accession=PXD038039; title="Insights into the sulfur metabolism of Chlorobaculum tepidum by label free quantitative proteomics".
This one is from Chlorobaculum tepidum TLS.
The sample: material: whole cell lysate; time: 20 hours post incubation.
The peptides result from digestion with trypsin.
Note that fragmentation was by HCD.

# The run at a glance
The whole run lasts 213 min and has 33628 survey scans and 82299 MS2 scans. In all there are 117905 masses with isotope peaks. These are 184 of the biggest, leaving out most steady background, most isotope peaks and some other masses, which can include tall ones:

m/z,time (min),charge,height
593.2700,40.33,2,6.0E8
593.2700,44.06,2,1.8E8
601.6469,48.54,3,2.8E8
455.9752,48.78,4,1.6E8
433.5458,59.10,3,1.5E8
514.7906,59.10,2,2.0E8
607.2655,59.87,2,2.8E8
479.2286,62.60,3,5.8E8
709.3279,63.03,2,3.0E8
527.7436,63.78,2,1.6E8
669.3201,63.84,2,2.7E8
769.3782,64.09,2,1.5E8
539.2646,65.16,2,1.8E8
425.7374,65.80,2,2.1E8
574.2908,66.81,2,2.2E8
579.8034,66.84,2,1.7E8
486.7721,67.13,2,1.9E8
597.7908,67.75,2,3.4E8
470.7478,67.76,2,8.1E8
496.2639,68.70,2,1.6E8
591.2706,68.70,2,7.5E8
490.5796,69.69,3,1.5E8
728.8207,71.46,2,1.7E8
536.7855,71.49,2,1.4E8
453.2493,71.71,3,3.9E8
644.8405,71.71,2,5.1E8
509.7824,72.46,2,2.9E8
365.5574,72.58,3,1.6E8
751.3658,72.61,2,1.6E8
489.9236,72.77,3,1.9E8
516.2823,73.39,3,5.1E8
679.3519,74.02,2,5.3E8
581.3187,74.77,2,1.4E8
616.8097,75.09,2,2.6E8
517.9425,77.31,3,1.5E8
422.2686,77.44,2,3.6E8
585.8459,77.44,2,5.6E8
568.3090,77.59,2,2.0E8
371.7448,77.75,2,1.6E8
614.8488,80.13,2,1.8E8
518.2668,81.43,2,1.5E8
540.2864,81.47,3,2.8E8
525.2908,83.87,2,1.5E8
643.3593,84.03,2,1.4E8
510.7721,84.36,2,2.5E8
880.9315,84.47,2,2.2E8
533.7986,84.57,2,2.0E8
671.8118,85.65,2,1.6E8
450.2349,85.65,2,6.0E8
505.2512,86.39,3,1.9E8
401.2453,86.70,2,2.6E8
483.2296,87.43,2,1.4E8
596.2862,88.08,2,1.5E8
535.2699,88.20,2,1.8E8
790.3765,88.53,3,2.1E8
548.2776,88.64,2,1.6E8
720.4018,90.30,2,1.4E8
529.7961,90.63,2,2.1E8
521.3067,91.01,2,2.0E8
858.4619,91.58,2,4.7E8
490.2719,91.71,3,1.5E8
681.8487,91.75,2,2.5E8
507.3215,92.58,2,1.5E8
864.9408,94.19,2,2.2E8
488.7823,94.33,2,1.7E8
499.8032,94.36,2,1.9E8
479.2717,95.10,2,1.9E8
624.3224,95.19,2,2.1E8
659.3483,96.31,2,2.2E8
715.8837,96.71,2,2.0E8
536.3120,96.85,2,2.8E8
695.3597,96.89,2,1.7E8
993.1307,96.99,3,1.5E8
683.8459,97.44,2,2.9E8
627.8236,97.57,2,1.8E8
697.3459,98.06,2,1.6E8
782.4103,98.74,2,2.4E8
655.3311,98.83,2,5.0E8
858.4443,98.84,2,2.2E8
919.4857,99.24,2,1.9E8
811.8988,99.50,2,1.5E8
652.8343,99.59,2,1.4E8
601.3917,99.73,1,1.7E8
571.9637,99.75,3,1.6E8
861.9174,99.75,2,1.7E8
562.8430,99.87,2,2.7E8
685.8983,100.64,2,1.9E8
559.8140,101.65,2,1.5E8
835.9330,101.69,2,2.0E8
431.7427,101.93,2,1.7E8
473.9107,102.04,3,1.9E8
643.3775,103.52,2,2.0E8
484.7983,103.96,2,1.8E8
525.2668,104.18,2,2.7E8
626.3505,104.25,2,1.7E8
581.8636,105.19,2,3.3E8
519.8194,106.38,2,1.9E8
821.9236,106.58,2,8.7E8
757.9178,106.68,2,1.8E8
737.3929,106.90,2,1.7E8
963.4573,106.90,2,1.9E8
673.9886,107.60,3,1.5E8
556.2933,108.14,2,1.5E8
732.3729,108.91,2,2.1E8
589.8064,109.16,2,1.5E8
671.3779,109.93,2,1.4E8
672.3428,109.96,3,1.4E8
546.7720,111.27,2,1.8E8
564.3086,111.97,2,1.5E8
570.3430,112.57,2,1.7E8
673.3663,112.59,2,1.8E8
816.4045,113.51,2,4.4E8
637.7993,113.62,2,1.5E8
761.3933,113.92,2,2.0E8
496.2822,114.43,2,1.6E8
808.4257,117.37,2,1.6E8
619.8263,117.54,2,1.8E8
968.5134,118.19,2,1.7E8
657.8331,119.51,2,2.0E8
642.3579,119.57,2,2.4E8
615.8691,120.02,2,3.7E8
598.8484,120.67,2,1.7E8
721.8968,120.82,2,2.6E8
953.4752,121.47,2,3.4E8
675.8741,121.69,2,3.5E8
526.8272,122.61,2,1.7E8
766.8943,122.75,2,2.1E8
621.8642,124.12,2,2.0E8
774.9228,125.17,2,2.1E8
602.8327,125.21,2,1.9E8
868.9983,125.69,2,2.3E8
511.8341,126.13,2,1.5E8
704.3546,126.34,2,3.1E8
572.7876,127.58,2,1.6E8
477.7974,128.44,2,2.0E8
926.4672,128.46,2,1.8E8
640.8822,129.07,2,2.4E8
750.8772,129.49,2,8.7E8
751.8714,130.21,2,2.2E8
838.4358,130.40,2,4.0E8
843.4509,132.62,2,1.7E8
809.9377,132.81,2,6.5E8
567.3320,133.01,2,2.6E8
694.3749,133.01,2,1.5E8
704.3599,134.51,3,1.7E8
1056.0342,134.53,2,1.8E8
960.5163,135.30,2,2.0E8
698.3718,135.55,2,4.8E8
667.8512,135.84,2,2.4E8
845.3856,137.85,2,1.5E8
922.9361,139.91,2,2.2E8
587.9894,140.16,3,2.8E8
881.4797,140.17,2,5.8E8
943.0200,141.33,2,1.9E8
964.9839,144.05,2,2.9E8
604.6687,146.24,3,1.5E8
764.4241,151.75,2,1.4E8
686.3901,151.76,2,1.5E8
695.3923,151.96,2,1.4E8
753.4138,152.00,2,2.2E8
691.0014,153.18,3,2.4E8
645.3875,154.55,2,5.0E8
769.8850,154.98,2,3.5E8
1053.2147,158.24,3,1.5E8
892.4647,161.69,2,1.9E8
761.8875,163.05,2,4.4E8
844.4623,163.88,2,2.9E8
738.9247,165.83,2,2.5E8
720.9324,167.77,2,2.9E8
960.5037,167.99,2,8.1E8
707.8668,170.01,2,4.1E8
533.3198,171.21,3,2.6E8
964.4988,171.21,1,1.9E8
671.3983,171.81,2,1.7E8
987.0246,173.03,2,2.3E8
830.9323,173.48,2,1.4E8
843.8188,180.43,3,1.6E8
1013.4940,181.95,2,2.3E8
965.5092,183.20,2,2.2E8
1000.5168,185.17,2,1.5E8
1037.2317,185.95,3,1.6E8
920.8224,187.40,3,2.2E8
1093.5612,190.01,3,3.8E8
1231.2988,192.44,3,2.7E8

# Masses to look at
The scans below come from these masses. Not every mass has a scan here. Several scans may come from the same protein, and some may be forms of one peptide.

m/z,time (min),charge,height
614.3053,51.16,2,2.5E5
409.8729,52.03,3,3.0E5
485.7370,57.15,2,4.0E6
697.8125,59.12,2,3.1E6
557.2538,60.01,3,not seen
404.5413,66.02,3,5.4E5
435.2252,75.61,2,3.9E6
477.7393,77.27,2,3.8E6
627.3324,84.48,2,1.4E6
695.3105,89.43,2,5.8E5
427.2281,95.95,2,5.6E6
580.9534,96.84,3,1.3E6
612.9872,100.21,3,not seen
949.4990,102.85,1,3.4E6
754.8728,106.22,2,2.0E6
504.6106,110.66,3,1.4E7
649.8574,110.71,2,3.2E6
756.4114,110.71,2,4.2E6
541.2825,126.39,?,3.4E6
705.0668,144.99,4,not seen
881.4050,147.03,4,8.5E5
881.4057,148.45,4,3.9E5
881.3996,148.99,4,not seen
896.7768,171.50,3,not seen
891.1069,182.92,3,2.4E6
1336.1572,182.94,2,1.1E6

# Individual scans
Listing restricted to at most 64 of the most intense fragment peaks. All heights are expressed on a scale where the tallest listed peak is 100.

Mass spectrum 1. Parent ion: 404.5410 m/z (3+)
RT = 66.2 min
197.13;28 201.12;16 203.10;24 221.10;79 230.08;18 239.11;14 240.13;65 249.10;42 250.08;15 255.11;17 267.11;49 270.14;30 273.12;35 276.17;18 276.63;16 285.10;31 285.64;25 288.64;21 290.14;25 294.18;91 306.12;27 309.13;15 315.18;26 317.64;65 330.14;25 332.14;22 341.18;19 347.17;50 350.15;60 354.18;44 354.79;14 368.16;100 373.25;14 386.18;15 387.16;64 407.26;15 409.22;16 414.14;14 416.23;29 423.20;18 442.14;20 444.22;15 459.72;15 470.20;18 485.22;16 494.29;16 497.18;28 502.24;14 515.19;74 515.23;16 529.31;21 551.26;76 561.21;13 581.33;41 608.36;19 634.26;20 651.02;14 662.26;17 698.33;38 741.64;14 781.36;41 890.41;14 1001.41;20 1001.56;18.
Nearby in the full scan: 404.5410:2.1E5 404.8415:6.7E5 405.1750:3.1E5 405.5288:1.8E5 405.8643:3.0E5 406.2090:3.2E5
Fragment assignments: 240.13 b2-H2O, 276.17 y2-H2O, 294.18 y2, 354.18 b3-H2O, 407.26 y3, 459.72 b8 2+, 485.22 b4-H2O, 494.29 y4, 581.33 y5
Leading candidate: EKNMQSSIFK [probable, 90%]
Source protein: Glutamate synthase [NADPH] large chain (gltB, Q8KFC6)
Further peaks fit a co-eluting peptide: TEHM[Oxidation]FFGGDR/3 at m/z 404.84, with 290.14 y2, 347.17 y3, 368.16 b3, 515.19 b4, 551.26 y5, 662.26 b5, 698.33 y6

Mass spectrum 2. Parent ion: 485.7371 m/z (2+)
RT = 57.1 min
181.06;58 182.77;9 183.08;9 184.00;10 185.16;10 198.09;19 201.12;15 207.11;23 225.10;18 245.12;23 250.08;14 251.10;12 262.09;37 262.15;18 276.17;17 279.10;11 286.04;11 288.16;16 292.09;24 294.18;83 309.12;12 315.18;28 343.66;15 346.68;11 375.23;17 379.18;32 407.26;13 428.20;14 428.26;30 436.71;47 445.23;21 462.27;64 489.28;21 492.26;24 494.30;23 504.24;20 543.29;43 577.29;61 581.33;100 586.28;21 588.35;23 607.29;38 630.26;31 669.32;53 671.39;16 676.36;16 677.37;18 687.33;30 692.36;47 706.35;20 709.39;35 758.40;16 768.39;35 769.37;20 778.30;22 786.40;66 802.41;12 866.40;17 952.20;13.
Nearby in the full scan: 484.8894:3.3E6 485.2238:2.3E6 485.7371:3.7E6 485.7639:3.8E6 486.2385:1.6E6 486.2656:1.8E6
Relative to scan 1, the neutral mass is about 241.14 Da lighter. Shared peaks include scan 1's y2, y3, y4 and y5.
Fragment assignments: 198.09 b2-CH4SO, 262.09 b2, 276.17 y2-H2O, 288.16 internal SSI, 294.18 y2, 346.68 y6-NH3 2+, 407.26 y3, 494.30 y4, 581.33 y5, 692.36 y6-NH3, 709.39 y6
Leading candidate: NM[Oxidation]QSSIFK [secure, 99%]
Source protein: Glutamate synthase [NADPH] large chain (gltB, Q8KFC6)
Further peaks fit a co-eluting peptide: FSHGGSGM[Oxidation]VDSISR/3 at m/z 484.89, with 262.15 y2, 375.23 y3, 462.27 y4, 577.29 y5, 630.26 b7, 676.36 y6

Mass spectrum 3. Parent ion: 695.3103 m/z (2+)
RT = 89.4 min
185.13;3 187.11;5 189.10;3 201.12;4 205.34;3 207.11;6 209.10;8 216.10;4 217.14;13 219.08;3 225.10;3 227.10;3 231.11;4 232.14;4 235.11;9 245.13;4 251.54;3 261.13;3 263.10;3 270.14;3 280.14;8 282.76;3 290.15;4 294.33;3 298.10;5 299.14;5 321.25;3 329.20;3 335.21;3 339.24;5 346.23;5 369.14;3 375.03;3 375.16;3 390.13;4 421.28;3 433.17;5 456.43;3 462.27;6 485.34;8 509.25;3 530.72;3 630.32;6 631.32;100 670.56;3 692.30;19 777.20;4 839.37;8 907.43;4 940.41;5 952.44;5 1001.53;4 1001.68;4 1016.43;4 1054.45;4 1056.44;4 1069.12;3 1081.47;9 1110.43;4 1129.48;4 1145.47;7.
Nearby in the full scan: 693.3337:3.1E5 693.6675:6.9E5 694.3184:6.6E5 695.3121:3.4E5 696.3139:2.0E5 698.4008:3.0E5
Fragment assignments: 207.11 a2, 235.11 b2, 290.15 y2, 433.17 b4-NH3, 692.30 y5, 839.37 y6, 940.41 y7, 1054.45 y8
Leading candidate: FSTNTFPSW[Dioxidation]DR [probable, 85%]
Source protein: Glutamate synthase [NADPH] large chain (gltB, Q8KFC6)

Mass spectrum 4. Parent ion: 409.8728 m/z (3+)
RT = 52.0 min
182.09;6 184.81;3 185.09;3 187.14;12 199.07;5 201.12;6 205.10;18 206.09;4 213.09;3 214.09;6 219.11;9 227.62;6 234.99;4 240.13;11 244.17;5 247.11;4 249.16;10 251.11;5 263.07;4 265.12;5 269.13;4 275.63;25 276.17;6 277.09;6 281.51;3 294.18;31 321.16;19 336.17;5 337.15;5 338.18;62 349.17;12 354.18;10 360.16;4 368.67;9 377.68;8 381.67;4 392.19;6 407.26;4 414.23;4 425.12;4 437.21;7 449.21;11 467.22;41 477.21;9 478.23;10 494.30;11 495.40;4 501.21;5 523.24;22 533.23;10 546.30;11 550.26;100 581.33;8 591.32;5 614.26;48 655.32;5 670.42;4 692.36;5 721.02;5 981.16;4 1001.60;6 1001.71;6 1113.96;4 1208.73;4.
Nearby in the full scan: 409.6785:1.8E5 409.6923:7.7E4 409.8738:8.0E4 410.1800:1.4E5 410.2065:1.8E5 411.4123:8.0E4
Against scan 1, the neutral mass is about 16.00 Da heavier. The peaks in common include scan 1's y2, y3, y4 and y5.
Fragment assignments: 240.13 b2-H2O, 251.11 b4-H2O 2+, 276.17 y2-H2O, 294.18 y2, 354.18 b3-H2O, 407.26 y3, 494.30 y4, 501.21 b4-H2O, 581.33 y5, 692.36 y6-NH3
Leading candidate: EKNM[Oxidation]QSSIFK [probable, 90%]
Source protein: Glutamate synthase [NADPH] large chain (gltB, Q8KFC6)

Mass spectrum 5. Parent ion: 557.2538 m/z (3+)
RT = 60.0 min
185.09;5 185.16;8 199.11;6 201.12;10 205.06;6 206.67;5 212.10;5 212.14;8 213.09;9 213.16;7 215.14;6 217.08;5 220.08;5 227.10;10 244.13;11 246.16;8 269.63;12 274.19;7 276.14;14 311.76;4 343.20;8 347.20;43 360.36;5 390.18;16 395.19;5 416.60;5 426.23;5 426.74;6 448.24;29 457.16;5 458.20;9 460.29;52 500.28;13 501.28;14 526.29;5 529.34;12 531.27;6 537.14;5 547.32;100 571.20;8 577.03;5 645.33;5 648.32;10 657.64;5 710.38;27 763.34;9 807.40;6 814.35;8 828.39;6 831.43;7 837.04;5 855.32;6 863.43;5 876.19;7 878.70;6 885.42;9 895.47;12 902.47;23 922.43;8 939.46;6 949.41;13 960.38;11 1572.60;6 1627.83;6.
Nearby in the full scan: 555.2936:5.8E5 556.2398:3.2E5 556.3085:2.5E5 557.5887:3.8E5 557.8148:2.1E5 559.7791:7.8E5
Fragment assignments: 185.09 internal PD-CO, 201.12 internal SI, 212.10 internal NP, 212.14 b2-CH4SO, 213.09 internal PD, 215.14 internal IT, 246.16 y2, 276.14 b2, 347.20 y3, 390.18 b3, 457.16 internal PDED, 460.29 y4, 547.32 y5, 571.20 internal PDEDN, 710.38 y6, 807.40 y7-NH3, 922.43 y8-NH3, 939.46 y8, 960.38 b8
Leading candidate: M[Oxidation]KNPDEDNYSITAR [secure, 99%]
Source protein: Glutamate synthase [NADPH] large chain (gltB, Q8KFC6)

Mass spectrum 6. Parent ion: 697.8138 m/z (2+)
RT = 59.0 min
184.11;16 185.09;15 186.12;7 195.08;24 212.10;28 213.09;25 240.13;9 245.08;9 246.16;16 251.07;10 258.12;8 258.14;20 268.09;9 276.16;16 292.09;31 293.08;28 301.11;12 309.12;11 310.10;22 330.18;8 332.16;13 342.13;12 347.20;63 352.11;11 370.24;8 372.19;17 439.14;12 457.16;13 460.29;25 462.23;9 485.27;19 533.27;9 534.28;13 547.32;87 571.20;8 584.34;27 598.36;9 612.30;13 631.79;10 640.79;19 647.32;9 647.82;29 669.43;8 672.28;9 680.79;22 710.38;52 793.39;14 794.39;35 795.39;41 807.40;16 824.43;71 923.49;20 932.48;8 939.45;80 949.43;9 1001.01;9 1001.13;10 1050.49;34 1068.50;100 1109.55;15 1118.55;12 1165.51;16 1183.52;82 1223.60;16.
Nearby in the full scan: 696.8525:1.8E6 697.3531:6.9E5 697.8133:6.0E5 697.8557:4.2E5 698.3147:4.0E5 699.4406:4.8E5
Relative to scan 5, the neutral mass is about 275.13 Da lighter. The peaks in common include scan 5's y2, y3, y4, y5, y6 and y8.
Fragment assignments: 184.11 a2, 185.09 internal PD-CO, 195.08 b2-NH3, 212.10 b2, 213.09 internal PD, 245.08 internal DE, 246.16 y2, 309.12 b3-H2O, 310.10 b3-NH3, 330.18 y3-NH3, 342.13 internal PDE, 347.20 y3, 439.14 b4-NH3, 457.16 internal PDED, 460.29 y4, 547.32 y5, 571.20 b5, 631.79 y11-H2O 2+, 640.79 y11 2+, 710.38 y6, 807.40 y7-NH3, 824.43 y7, 939.45 y8, 1050.49 y9-H2O, 1068.50 y9, 1165.51 y10-H2O, 1183.52 y10
Leading candidate: NPDEDNYSITAR [secure, 99%]
Source protein: Glutamate synthase [NADPH] large chain (gltB, Q8KFC6)

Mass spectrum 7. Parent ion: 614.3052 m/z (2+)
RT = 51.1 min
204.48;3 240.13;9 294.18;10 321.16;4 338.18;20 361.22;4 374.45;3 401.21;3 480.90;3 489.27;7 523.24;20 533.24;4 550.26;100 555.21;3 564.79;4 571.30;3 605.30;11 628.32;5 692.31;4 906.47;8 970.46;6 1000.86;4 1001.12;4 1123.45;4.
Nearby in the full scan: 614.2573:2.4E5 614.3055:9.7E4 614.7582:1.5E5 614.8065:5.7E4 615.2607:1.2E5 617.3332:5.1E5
Fragment assignments: 240.13 b2-H2O, 294.18 y2, 605.30 parent-H2O 2+, 906.47 y8-CH4SO, 970.46 y8
Leading candidate: EKNM[Oxidation]QSSIFK [uncertain, 60%]
Source protein: Glutamate synthase [NADPH] large chain (gltB, Q8KFC6), if the peptide is right

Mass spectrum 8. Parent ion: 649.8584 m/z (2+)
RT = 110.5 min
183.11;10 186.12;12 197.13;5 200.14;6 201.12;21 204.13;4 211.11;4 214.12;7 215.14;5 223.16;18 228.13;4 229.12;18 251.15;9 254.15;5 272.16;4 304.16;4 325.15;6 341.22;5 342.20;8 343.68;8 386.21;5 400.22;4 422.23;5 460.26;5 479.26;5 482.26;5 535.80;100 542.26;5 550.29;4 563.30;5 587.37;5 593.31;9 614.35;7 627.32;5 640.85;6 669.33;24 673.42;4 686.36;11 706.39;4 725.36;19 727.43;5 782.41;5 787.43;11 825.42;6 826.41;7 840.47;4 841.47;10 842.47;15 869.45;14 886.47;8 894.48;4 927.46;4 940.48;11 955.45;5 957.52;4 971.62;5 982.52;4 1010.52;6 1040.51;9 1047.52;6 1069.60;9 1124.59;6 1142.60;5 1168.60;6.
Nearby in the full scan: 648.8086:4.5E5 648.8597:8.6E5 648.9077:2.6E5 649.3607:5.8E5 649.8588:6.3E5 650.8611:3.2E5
Fragment assignments: 201.12 a2, 211.11 b2-H2O, 229.12 b2, 254.15 internal LAS-H2O, 272.16 internal LAS, 304.16 y2, 342.20 b3, 343.68 y5 2+, 400.22 y6 2+, 460.26 y3, 479.26 y8 2+, 482.26 b5-H2O, 535.80 y9 2+, 593.31 y10 2+, 640.85 parent-H2O 2+, 669.33 y5-NH3, 686.36 y5, 782.41 y6-NH3, 869.45 y7-NH3, 886.47 y7, 940.48 y8-NH3, 957.52 y8, 1124.59 b10, 1168.60 y10-NH3
Leading candidate: IDLASLPERER [secure, 99%]
Source protein: Glutamate synthase [NADPH] large chain (gltB, Q8KFC6)

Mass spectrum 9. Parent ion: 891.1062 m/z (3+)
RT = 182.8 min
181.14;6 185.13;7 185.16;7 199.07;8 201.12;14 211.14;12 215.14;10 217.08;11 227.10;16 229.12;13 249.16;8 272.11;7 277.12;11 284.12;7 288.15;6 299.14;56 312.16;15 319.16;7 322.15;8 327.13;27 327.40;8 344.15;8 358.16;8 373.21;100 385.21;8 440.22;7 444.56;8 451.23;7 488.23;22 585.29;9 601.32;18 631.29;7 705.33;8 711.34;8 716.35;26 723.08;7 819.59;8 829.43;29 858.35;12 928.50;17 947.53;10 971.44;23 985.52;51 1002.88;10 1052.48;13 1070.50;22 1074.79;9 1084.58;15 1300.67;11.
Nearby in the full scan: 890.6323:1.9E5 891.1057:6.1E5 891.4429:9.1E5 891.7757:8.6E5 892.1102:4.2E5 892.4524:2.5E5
Fragment assignments: 199.07 internal SE-H2O, 201.12 internal DL-CO, 215.14 internal IT, 217.08 internal SE, 227.10 internal PE, 229.12 internal DL, 299.14 a2, 327.13 b2, 344.15 internal DDL, 373.21 y3, 385.21 internal EVGV, 440.22 b3, 488.23 y4, 601.32 y5, 716.35 y6, 829.43 y7, 858.35 b7, 928.50 y8, 971.44 b8, 985.52 y9, 1052.48 b9-H2O, 1070.50 b9, 1084.58 y10, 1300.67 y12
Leading candidate: YYITSDDLVVMASEVGVLDIDPEK [secure, 99%]
Source protein: Glutamate synthase [NADPH] large chain (gltB, Q8KFC6)

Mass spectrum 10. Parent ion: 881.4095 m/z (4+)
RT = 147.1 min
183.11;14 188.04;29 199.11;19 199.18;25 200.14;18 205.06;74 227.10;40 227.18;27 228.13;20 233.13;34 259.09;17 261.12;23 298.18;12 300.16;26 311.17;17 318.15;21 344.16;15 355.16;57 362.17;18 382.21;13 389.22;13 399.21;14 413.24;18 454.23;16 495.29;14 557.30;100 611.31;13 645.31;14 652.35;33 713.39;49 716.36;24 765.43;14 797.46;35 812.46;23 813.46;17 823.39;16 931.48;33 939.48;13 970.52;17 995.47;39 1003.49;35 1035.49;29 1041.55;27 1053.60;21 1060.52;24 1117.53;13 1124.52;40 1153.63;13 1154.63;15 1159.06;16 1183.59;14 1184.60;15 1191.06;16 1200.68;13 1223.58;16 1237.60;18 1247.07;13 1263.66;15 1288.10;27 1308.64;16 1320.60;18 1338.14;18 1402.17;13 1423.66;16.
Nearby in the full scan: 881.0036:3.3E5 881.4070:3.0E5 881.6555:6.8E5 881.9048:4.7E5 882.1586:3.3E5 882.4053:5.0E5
Fragment assignments: 205.06 b2, 318.15 b3, 399.21 y3, 645.31 y5, 652.35 y6-CH4SO, 716.36 y6, 765.43 y7-CH4SO, 1003.49 y18-CH4SO 2+, 1035.49 y18 2+, 1183.59 y11-CH4SO
Leading candidate: GM[Oxidation]LNPEQVEEFYPELRDPDMESAIAM[Oxidation]VHSR [uncertain, 60%]
Source protein: Glutamate synthase [NADPH] large chain (gltB, Q8KFC6), if the peptide is right
Further peaks fit a co-eluting peptide: LLLDAIEGNQM[Oxidation]NFIR/2 at m/z 881.96, with 227.18 b2, 995.47 y8, 1124.52 y9, 1237.60 y10, 1308.64 y11, 1423.66 y12

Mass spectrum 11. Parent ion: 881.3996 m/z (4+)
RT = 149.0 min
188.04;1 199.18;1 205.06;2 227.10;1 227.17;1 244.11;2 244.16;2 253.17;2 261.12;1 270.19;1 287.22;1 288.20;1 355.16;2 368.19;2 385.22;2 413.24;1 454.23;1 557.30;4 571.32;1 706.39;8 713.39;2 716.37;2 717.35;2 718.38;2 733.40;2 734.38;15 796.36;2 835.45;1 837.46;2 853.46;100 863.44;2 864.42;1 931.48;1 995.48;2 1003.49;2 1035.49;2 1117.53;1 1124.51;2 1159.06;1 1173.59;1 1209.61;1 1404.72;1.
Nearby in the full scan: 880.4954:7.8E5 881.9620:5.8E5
Fragment assignments: 205.06 b2, 368.19 b4-CH4SO, 1003.49 y18-CH4SO 2+, 1035.49 y18 2+
Leading candidate: GM[Oxidation]LNPEQVEEFYPELRDPDMESAIAM[Oxidation]VHSR [outside chance, 30%]; else GM[Oxidation]LNPEQVEEFYPELRDPDM[Oxidation]ESAIAMVHSR [outside chance, 30%]
Source protein: Glutamate synthase [NADPH] large chain (gltB, Q8KFC6), if the peptide is right

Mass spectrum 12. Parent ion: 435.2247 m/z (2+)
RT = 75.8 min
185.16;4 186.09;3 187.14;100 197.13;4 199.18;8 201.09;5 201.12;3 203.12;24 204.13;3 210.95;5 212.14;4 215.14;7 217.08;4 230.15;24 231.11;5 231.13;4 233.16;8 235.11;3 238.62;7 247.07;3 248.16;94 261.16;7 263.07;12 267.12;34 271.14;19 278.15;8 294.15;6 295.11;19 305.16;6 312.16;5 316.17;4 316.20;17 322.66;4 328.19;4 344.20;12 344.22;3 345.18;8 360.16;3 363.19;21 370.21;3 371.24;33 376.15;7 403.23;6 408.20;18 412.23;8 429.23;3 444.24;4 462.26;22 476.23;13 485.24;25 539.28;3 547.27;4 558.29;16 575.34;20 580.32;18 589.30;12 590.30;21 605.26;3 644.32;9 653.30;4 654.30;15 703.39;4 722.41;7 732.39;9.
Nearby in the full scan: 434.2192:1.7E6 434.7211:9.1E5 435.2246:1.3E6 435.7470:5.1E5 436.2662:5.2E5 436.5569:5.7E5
Fragment assignments: 230.15 y2-H2O, 231.11 b2-CH4SO, 231.13 y2-NH3, 248.16 y2, 267.12 a2, 295.11 b2, 328.19 internal LVD, 344.20 b3-CH4SO, 345.18 y3-H2O, 363.19 y3, 403.23 parent-CH4SO 2+, 408.20 b3, 429.23 internal LVDT, 444.24 y4-H2O, 462.26 y4, 558.29 b5-CH4SO, 575.34 y5, 722.41 y6
Leading candidate: M[Oxidation]FLVDTK [secure, 99%]
Source protein: Glutamate synthase [NADPH] large chain (gltB, Q8KFC6)

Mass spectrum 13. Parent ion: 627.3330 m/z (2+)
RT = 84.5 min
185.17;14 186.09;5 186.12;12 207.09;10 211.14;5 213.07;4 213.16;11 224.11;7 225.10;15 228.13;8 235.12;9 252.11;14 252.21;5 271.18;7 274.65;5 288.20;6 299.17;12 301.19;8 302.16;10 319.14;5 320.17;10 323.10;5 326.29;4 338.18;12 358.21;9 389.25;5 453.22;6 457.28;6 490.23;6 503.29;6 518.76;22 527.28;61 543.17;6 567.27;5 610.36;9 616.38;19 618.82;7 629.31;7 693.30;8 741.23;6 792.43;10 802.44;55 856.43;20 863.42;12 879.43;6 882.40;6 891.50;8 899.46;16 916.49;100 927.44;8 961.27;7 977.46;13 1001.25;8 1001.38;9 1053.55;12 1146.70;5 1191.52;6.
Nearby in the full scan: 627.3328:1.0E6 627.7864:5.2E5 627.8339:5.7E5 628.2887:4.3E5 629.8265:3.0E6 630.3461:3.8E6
Fragment assignments: 207.09 internal SH-H2O, 224.11 internal HN-CO, 225.10 internal SH, 228.13 internal IN, 252.11 internal HN, 271.18 y2-NH3, 288.20 y2, 320.17 b3-H2O, 338.18 b3, 389.25 y3, 503.29 y4, 518.76 y9-NH3 2+, 527.28 y9 2+, 616.38 y5, 618.82 parent-NH3 2+, 802.44 y7, 899.46 y8-NH3, 916.49 y8, 1053.55 y9
Leading candidate: LSHNGEINTLR [secure, 99%]
Source protein: Glutamate synthase [NADPH] large chain (gltB, Q8KFC6)

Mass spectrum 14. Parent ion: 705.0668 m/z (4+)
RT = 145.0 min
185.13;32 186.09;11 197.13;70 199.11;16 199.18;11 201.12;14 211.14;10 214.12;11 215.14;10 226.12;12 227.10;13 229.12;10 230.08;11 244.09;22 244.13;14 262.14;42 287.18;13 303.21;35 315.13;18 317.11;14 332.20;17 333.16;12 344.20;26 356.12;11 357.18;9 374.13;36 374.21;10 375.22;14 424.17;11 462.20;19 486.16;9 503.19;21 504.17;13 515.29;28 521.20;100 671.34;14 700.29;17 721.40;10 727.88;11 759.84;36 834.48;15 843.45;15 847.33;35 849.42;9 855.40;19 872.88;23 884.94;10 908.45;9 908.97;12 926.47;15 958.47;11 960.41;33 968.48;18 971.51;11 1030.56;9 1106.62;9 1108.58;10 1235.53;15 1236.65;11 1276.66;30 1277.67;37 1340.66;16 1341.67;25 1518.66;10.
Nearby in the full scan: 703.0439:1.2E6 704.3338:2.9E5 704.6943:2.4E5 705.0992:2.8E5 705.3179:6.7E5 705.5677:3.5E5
Fragment assignments: 303.21 y2, 424.17 b8 2+, 515.29 y4, 700.29 b7, 759.84 y13 2+, 847.33 b8, 872.88 y15 2+, 960.41 b9, 1235.53 y11, 1518.66 y13
Leading candidate: SMAHAAMM[Oxidation]LIPEPWSGNESMDPDKR [probable, 85%]
Source protein: Glutamate synthase [NADPH] large chain (gltB, Q8KFC6)

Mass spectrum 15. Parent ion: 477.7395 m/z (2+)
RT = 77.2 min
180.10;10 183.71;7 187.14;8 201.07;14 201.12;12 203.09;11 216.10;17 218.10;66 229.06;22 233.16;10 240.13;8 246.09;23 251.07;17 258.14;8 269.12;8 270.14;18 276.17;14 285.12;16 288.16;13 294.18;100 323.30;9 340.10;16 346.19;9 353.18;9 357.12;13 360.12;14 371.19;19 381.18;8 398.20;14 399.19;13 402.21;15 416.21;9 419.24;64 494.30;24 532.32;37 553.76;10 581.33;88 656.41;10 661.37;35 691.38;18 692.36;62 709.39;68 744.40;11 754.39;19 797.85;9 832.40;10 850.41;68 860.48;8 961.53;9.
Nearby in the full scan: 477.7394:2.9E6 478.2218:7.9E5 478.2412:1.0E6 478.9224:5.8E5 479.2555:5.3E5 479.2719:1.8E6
Against scan 2, the neutral mass is about 16.00 Da lighter. Recurring here: scan 2's y2, y4, y5 and y6. Shifted by that mass: that scan's b2 to 246.09.
Fragment assignments: 201.12 internal SI, 216.10 internal QS, 218.10 a2, 229.06 b2-NH3, 246.09 b2, 270.14 internal SSI-H2O, 276.17 y2-H2O, 288.16 internal SSI, 294.18 y2, 346.19 y6-H2O 2+, 357.12 b3-NH3, 416.21 internal QSSI, 494.30 y4, 581.33 y5, 691.38 y6-H2O, 692.36 y6-NH3, 709.39 y6
Leading candidate: NMQSSIFK [secure, 99%]
Source protein: Glutamate synthase [NADPH] large chain (gltB, Q8KFC6)

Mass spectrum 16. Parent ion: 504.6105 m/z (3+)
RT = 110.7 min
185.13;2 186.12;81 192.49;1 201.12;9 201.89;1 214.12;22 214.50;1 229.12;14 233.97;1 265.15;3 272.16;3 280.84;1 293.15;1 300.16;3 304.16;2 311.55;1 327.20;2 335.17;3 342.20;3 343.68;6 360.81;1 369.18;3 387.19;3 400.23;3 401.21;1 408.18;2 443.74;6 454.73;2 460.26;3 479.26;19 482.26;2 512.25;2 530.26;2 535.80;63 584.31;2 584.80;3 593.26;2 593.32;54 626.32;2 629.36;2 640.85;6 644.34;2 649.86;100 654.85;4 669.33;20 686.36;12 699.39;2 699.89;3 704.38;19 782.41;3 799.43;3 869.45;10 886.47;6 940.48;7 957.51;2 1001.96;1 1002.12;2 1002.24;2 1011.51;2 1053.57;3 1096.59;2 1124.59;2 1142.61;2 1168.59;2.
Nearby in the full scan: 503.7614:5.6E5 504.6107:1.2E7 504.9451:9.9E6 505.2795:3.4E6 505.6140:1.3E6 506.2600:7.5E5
Against scan 8, the neutral mass is about 213.11 Da heavier. Recurring here: scan 8's y5, y5 2+, y6 2+, y7, y8, y8 2+, y9 2+ and y10 2+.
Fragment assignments: 185.13 internal LA, 186.12 a2, 201.12 internal SL, 214.12 b2, 229.12 internal ID, 272.16 internal LAS, 300.16 internal DLA, 304.16 y2, 327.20 b3, 335.17 y5-NH3 2+, 342.20 internal IDL, 343.68 y5 2+, 387.19 internal DLAS, 400.23 y6 2+, 443.74 y7 2+, 460.26 y3, 479.26 y8 2+, 512.25 internal PERE, 535.80 y9 2+, 584.31 y10-H2O 2+, 584.80 y10-NH3 2+, 593.32 y10 2+, 640.85 y11-H2O 2+, 649.86 y11 2+, 669.33 y5-NH3, 686.36 y5, 699.39 y12 2+, 699.89 y12 2+ M+1, 782.41 y6-NH3, 869.45 y7-NH3, 886.47 y7, 940.48 y8-NH3, 957.51 y8, 1053.57 y9-NH3, 1168.59 y10-NH3
Leading candidate: NVIDLASLPERER [secure, 99%]
Source protein: Glutamate synthase [NADPH] large chain (gltB, Q8KFC6)

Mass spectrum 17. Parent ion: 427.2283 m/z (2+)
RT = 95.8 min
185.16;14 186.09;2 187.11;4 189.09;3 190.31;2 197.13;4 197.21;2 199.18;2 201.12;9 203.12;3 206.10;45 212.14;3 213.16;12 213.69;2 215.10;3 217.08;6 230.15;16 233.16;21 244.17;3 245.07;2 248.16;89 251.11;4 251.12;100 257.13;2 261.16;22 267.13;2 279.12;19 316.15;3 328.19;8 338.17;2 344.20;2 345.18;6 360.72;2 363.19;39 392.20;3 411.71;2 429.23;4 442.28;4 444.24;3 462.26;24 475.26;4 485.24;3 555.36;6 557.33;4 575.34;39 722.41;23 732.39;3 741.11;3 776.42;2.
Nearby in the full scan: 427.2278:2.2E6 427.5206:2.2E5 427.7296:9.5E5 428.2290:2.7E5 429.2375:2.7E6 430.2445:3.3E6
Compared with scan 12, the neutral mass is about 15.99 Da lighter. Recurring here: that scan's y2, y3, y4, y5 and y6. Moved by the same mass: that scan's b2 to 279.12, b3 to 392.20.
Fragment assignments: 185.16 internal LV-CO, 187.11 internal VD-CO, 189.09 internal DT-CO, 213.16 internal LV, 215.10 internal VD, 217.08 internal DT, 230.15 y2-H2O, 233.16 internal FL-CO, 248.16 y2, 251.12 a2, 261.16 internal FL, 279.12 b2, 316.15 internal VDT, 328.19 internal LVD, 345.18 y3-H2O, 363.19 y3, 392.20 b3, 429.23 internal LVDT, 444.24 y4-H2O, 462.26 y4, 475.26 internal FLVD, 557.33 y5-H2O, 575.34 y5, 722.41 y6
Leading candidate: MFLVDTK [secure, 99%]
Source protein: Glutamate synthase [NADPH] large chain (gltB, Q8KFC6)

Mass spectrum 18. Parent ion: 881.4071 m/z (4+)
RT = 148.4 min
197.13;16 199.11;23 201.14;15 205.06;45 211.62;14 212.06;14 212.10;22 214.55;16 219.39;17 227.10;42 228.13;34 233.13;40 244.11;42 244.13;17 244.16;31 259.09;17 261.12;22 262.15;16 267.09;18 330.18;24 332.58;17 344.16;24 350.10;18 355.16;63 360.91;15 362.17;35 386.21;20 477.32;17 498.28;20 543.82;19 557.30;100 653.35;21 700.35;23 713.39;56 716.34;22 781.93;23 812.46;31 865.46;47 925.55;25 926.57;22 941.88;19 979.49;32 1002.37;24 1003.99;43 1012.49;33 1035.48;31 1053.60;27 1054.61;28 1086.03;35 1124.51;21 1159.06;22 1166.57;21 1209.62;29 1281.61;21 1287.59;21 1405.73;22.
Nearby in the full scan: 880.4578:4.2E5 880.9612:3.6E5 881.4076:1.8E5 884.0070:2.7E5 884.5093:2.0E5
Fragment assignments: 205.06 b2, 262.15 y2, 498.28 y4, 700.35 y6, 1035.48 y18 2+
Leading candidate: GM[Oxidation]LNPEQVEEFYPELRDPDM[Oxidation]ESAIAMVHSR [outside chance, 35%]; else GM[Oxidation]LNPEQVEEFYPELRDPDMESAIAM[Oxidation]VHSR [outside chance, 20%]
Source protein: Glutamate synthase [NADPH] large chain (gltB, Q8KFC6), if the peptide is right

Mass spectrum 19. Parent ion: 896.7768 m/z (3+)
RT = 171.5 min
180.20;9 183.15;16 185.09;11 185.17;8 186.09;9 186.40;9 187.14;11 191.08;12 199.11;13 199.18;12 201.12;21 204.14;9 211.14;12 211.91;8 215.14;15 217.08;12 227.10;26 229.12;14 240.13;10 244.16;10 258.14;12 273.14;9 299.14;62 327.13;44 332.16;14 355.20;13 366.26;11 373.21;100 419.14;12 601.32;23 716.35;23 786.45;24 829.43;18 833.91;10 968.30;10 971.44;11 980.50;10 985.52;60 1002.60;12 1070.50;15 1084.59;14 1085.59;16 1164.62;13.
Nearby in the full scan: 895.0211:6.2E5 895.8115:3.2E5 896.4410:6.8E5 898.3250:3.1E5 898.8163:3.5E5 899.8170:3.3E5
Fragment assignments: 187.14 internal IT-CO, 199.11 internal PE-CO, 201.12 internal DL-CO, 215.14 internal IT, 217.08 internal SE, 227.10 internal PE, 229.12 internal DL, 258.14 y2-H2O, 299.14 a2, 327.13 b2, 355.20 y3-H2O, 373.21 y3, 419.14 internal TSDD, 601.32 y5, 716.35 y6, 829.43 y7, 971.44 b8, 985.52 y9, 1070.50 b9, 1084.59 y10, 1085.59 y10 M+1
Leading candidate: YYITSDDLVVM[Oxidation]ASEVGVLDIDPEK at M+1 [probable, 90%]
Source protein: Glutamate synthase [NADPH] large chain (gltB, Q8KFC6)

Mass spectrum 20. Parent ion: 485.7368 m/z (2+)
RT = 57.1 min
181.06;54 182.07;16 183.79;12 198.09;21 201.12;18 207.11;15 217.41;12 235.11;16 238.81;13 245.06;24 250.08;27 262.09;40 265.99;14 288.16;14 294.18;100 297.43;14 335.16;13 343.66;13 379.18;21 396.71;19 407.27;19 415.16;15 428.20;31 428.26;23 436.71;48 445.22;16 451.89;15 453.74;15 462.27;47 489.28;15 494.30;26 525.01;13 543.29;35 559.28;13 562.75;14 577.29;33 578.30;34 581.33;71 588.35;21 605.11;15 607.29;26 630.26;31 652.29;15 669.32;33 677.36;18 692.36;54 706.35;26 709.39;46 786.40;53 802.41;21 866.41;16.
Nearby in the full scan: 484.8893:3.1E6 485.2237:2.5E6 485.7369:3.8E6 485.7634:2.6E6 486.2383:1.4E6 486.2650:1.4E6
The same precursor as scan 2 and at about the same time. Shared peaks include that scan's b2, y2, y3, y4, y5 and y6.
Fragment assignments: 198.09 b2-CH4SO, 245.06 b2-NH3, 262.09 b2, 288.16 internal SSI, 294.18 y2, 407.27 y3, 453.74 parent-CH4SO 2+, 494.30 y4, 581.33 y5, 692.36 y6-NH3, 709.39 y6
Leading candidate: NM[Oxidation]QSSIFK [secure, 99%]
Source protein: Glutamate synthase [NADPH] large chain (gltB, Q8KFC6)

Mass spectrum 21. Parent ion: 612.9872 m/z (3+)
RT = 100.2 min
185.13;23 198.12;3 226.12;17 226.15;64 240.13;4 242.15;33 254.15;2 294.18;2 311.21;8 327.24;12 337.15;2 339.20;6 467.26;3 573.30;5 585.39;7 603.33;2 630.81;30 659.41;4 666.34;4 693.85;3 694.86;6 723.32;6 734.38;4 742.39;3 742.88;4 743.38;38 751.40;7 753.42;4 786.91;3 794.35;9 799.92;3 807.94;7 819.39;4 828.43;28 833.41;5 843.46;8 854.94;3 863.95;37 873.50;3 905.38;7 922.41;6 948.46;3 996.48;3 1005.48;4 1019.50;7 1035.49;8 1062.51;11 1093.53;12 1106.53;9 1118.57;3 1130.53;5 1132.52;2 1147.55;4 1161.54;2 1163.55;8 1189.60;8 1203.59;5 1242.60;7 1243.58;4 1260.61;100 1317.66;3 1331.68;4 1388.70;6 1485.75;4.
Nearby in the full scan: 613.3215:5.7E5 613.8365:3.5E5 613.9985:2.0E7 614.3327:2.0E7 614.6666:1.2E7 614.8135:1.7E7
Fragment assignments: 198.12 b2-H2O, 311.21 b3-H2O, 603.33 y4, 833.41 y6, 854.94 y14 2+, 996.48 y7, 1093.53 y8
Leading candidate: KSIASEKPYTEWIER [probable, 90%]
Source protein: Glutamate synthase [NADPH] large chain (gltB, Q8KFC6)

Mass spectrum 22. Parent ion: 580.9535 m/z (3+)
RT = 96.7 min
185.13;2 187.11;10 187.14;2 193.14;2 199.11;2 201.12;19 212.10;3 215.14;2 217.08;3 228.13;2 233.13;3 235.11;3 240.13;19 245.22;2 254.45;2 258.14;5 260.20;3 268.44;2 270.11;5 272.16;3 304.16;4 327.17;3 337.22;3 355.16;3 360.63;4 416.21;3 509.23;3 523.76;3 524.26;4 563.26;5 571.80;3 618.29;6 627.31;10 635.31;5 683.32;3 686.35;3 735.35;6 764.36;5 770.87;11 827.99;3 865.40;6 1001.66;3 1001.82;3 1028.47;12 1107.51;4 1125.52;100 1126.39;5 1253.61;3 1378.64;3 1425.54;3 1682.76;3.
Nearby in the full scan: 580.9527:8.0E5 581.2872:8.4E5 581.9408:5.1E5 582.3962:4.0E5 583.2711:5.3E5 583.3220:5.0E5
Fragment assignments: 185.13 internal IA, 201.12 b2, 217.08 internal SE, 240.13 internal EK-H2O, 258.14 internal EK, 272.16 b3, 304.16 y2, 416.21 internal ASEK, 563.26 y8 2+, 618.29 y4-NH3, 627.31 y9 2+, 635.31 y4, 683.32 y10-NH3 2+, 735.35 y11 2+, 764.36 y5, 770.87 y12 2+, 865.40 y6, 1028.47 y7, 1107.51 y8-H2O, 1125.52 y8, 1253.61 y9
Leading candidate: SIASEKPYTEW[Dioxidation]IER [probable, 90%]
Source protein: Glutamate synthase [NADPH] large chain (gltB, Q8KFC6)

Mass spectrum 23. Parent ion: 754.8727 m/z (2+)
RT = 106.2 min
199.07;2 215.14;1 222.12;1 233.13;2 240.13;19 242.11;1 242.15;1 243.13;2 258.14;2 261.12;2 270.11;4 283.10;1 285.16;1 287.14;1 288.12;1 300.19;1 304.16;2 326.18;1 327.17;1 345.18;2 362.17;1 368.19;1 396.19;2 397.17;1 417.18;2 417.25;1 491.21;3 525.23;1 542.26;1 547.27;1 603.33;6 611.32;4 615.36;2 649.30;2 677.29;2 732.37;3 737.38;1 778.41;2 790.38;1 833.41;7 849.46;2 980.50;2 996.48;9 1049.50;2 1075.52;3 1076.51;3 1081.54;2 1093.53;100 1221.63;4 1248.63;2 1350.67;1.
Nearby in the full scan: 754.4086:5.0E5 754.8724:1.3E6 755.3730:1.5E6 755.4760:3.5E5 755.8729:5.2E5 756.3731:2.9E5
Against scan 21, the neutral mass is about 328.21 Da lighter. The peaks in common include scan 21's y4, y6, y7 and y8.
Fragment assignments: 215.14 internal IE-CO, 233.13 internal PY-CO, 240.13 internal EK-H2O, 243.13 internal IE, 258.14 internal EK, 261.12 internal PY, 270.11 b3-H2O, 287.14 y2-NH3, 288.12 b3, 304.16 y2, 327.17 internal SEK-H2O, 345.18 internal SEK, 362.17 internal PYT, 417.18 internal TEW, 417.25 y3, 491.21 internal PYTE, 547.27 y8 2+, 603.33 y4, 611.32 y9 2+, 677.29 internal PYTEW, 732.37 y5, 790.38 internal PYTEWI, 833.41 y6, 996.48 y7, 1075.52 y8-H2O, 1076.51 y8-NH3, 1093.53 y8, 1221.63 y9, 1350.67 y10
Leading candidate: ASEKPYTEWIER [secure, 99%]
Source protein: Glutamate synthase [NADPH] large chain (gltB, Q8KFC6)

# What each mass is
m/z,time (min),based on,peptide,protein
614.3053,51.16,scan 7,EKNM[Oxidation]QSSIFK (uncertain),"gltB, if the peptide is right"
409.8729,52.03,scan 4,EKNM[Oxidation]QSSIFK,gltB
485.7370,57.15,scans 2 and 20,NM[Oxidation]QSSIFK,gltB
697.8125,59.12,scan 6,NPDEDNYSITAR,gltB
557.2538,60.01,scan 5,M[Oxidation]KNPDEDNYSITAR,gltB
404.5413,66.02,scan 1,EKNMQSSIFK,gltB
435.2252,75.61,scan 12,M[Oxidation]FLVDTK,gltB
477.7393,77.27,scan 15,NMQSSIFK,gltB
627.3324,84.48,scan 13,LSHNGEINTLR,gltB
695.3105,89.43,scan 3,FSTNTFPSW[Dioxidation]DR,gltB
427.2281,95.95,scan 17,MFLVDTK,gltB
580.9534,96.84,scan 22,SIASEKPYTEW[Dioxidation]IER,gltB
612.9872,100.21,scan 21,KSIASEKPYTEWIER,gltB
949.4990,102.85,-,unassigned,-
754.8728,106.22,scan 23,ASEKPYTEWIER,gltB
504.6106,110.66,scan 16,NVIDLASLPERER,gltB
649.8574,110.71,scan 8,IDLASLPERER,gltB
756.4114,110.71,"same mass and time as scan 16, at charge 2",NVIDLASLPERER,gltB
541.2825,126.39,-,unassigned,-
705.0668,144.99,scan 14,SMAHAAMM[Oxidation]LIPEPWSGNESMDPDKR,gltB
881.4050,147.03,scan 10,GM[Oxidation]LNPEQVEEFYPELRDPDMESAIAM[Oxidation]VHSR (uncertain),"gltB, if the peptide is right"
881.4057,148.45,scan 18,GM[Oxidation]LNPEQVEEFYPELRDPDM[Oxidation]ESAIAMVHSR (only a guess),"gltB, if the peptide is right"
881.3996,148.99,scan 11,GM[Oxidation]LNPEQVEEFYPELRDPDMESAIAM[Oxidation]VHSR (only a guess),"gltB, if the peptide is right"
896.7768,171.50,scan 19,YYITSDDLVVM[Oxidation]ASEVGVLDIDPEK at M+1,gltB
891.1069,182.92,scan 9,YYITSDDLVVMASEVGVLDIDPEK,gltB
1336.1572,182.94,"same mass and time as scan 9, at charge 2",YYITSDDLVVMASEVGVLDIDPEK,gltB

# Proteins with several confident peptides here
- Scans 1, 2, 3, 4, 5, 6, 8, 9, 12, 13, 14, 15, 16, 17, 19, 20, 21, 22 and 23: 14 peptides of Glutamate synthase [NADPH] large chain (gltB, Q8KFC6). These scans cover residues 238-248, 255-265, 275-284, 317-341, 382-405, 417-423 and 435-476 of its 1538 residues. Scans 7, 10, 11 and 18 may belong here too.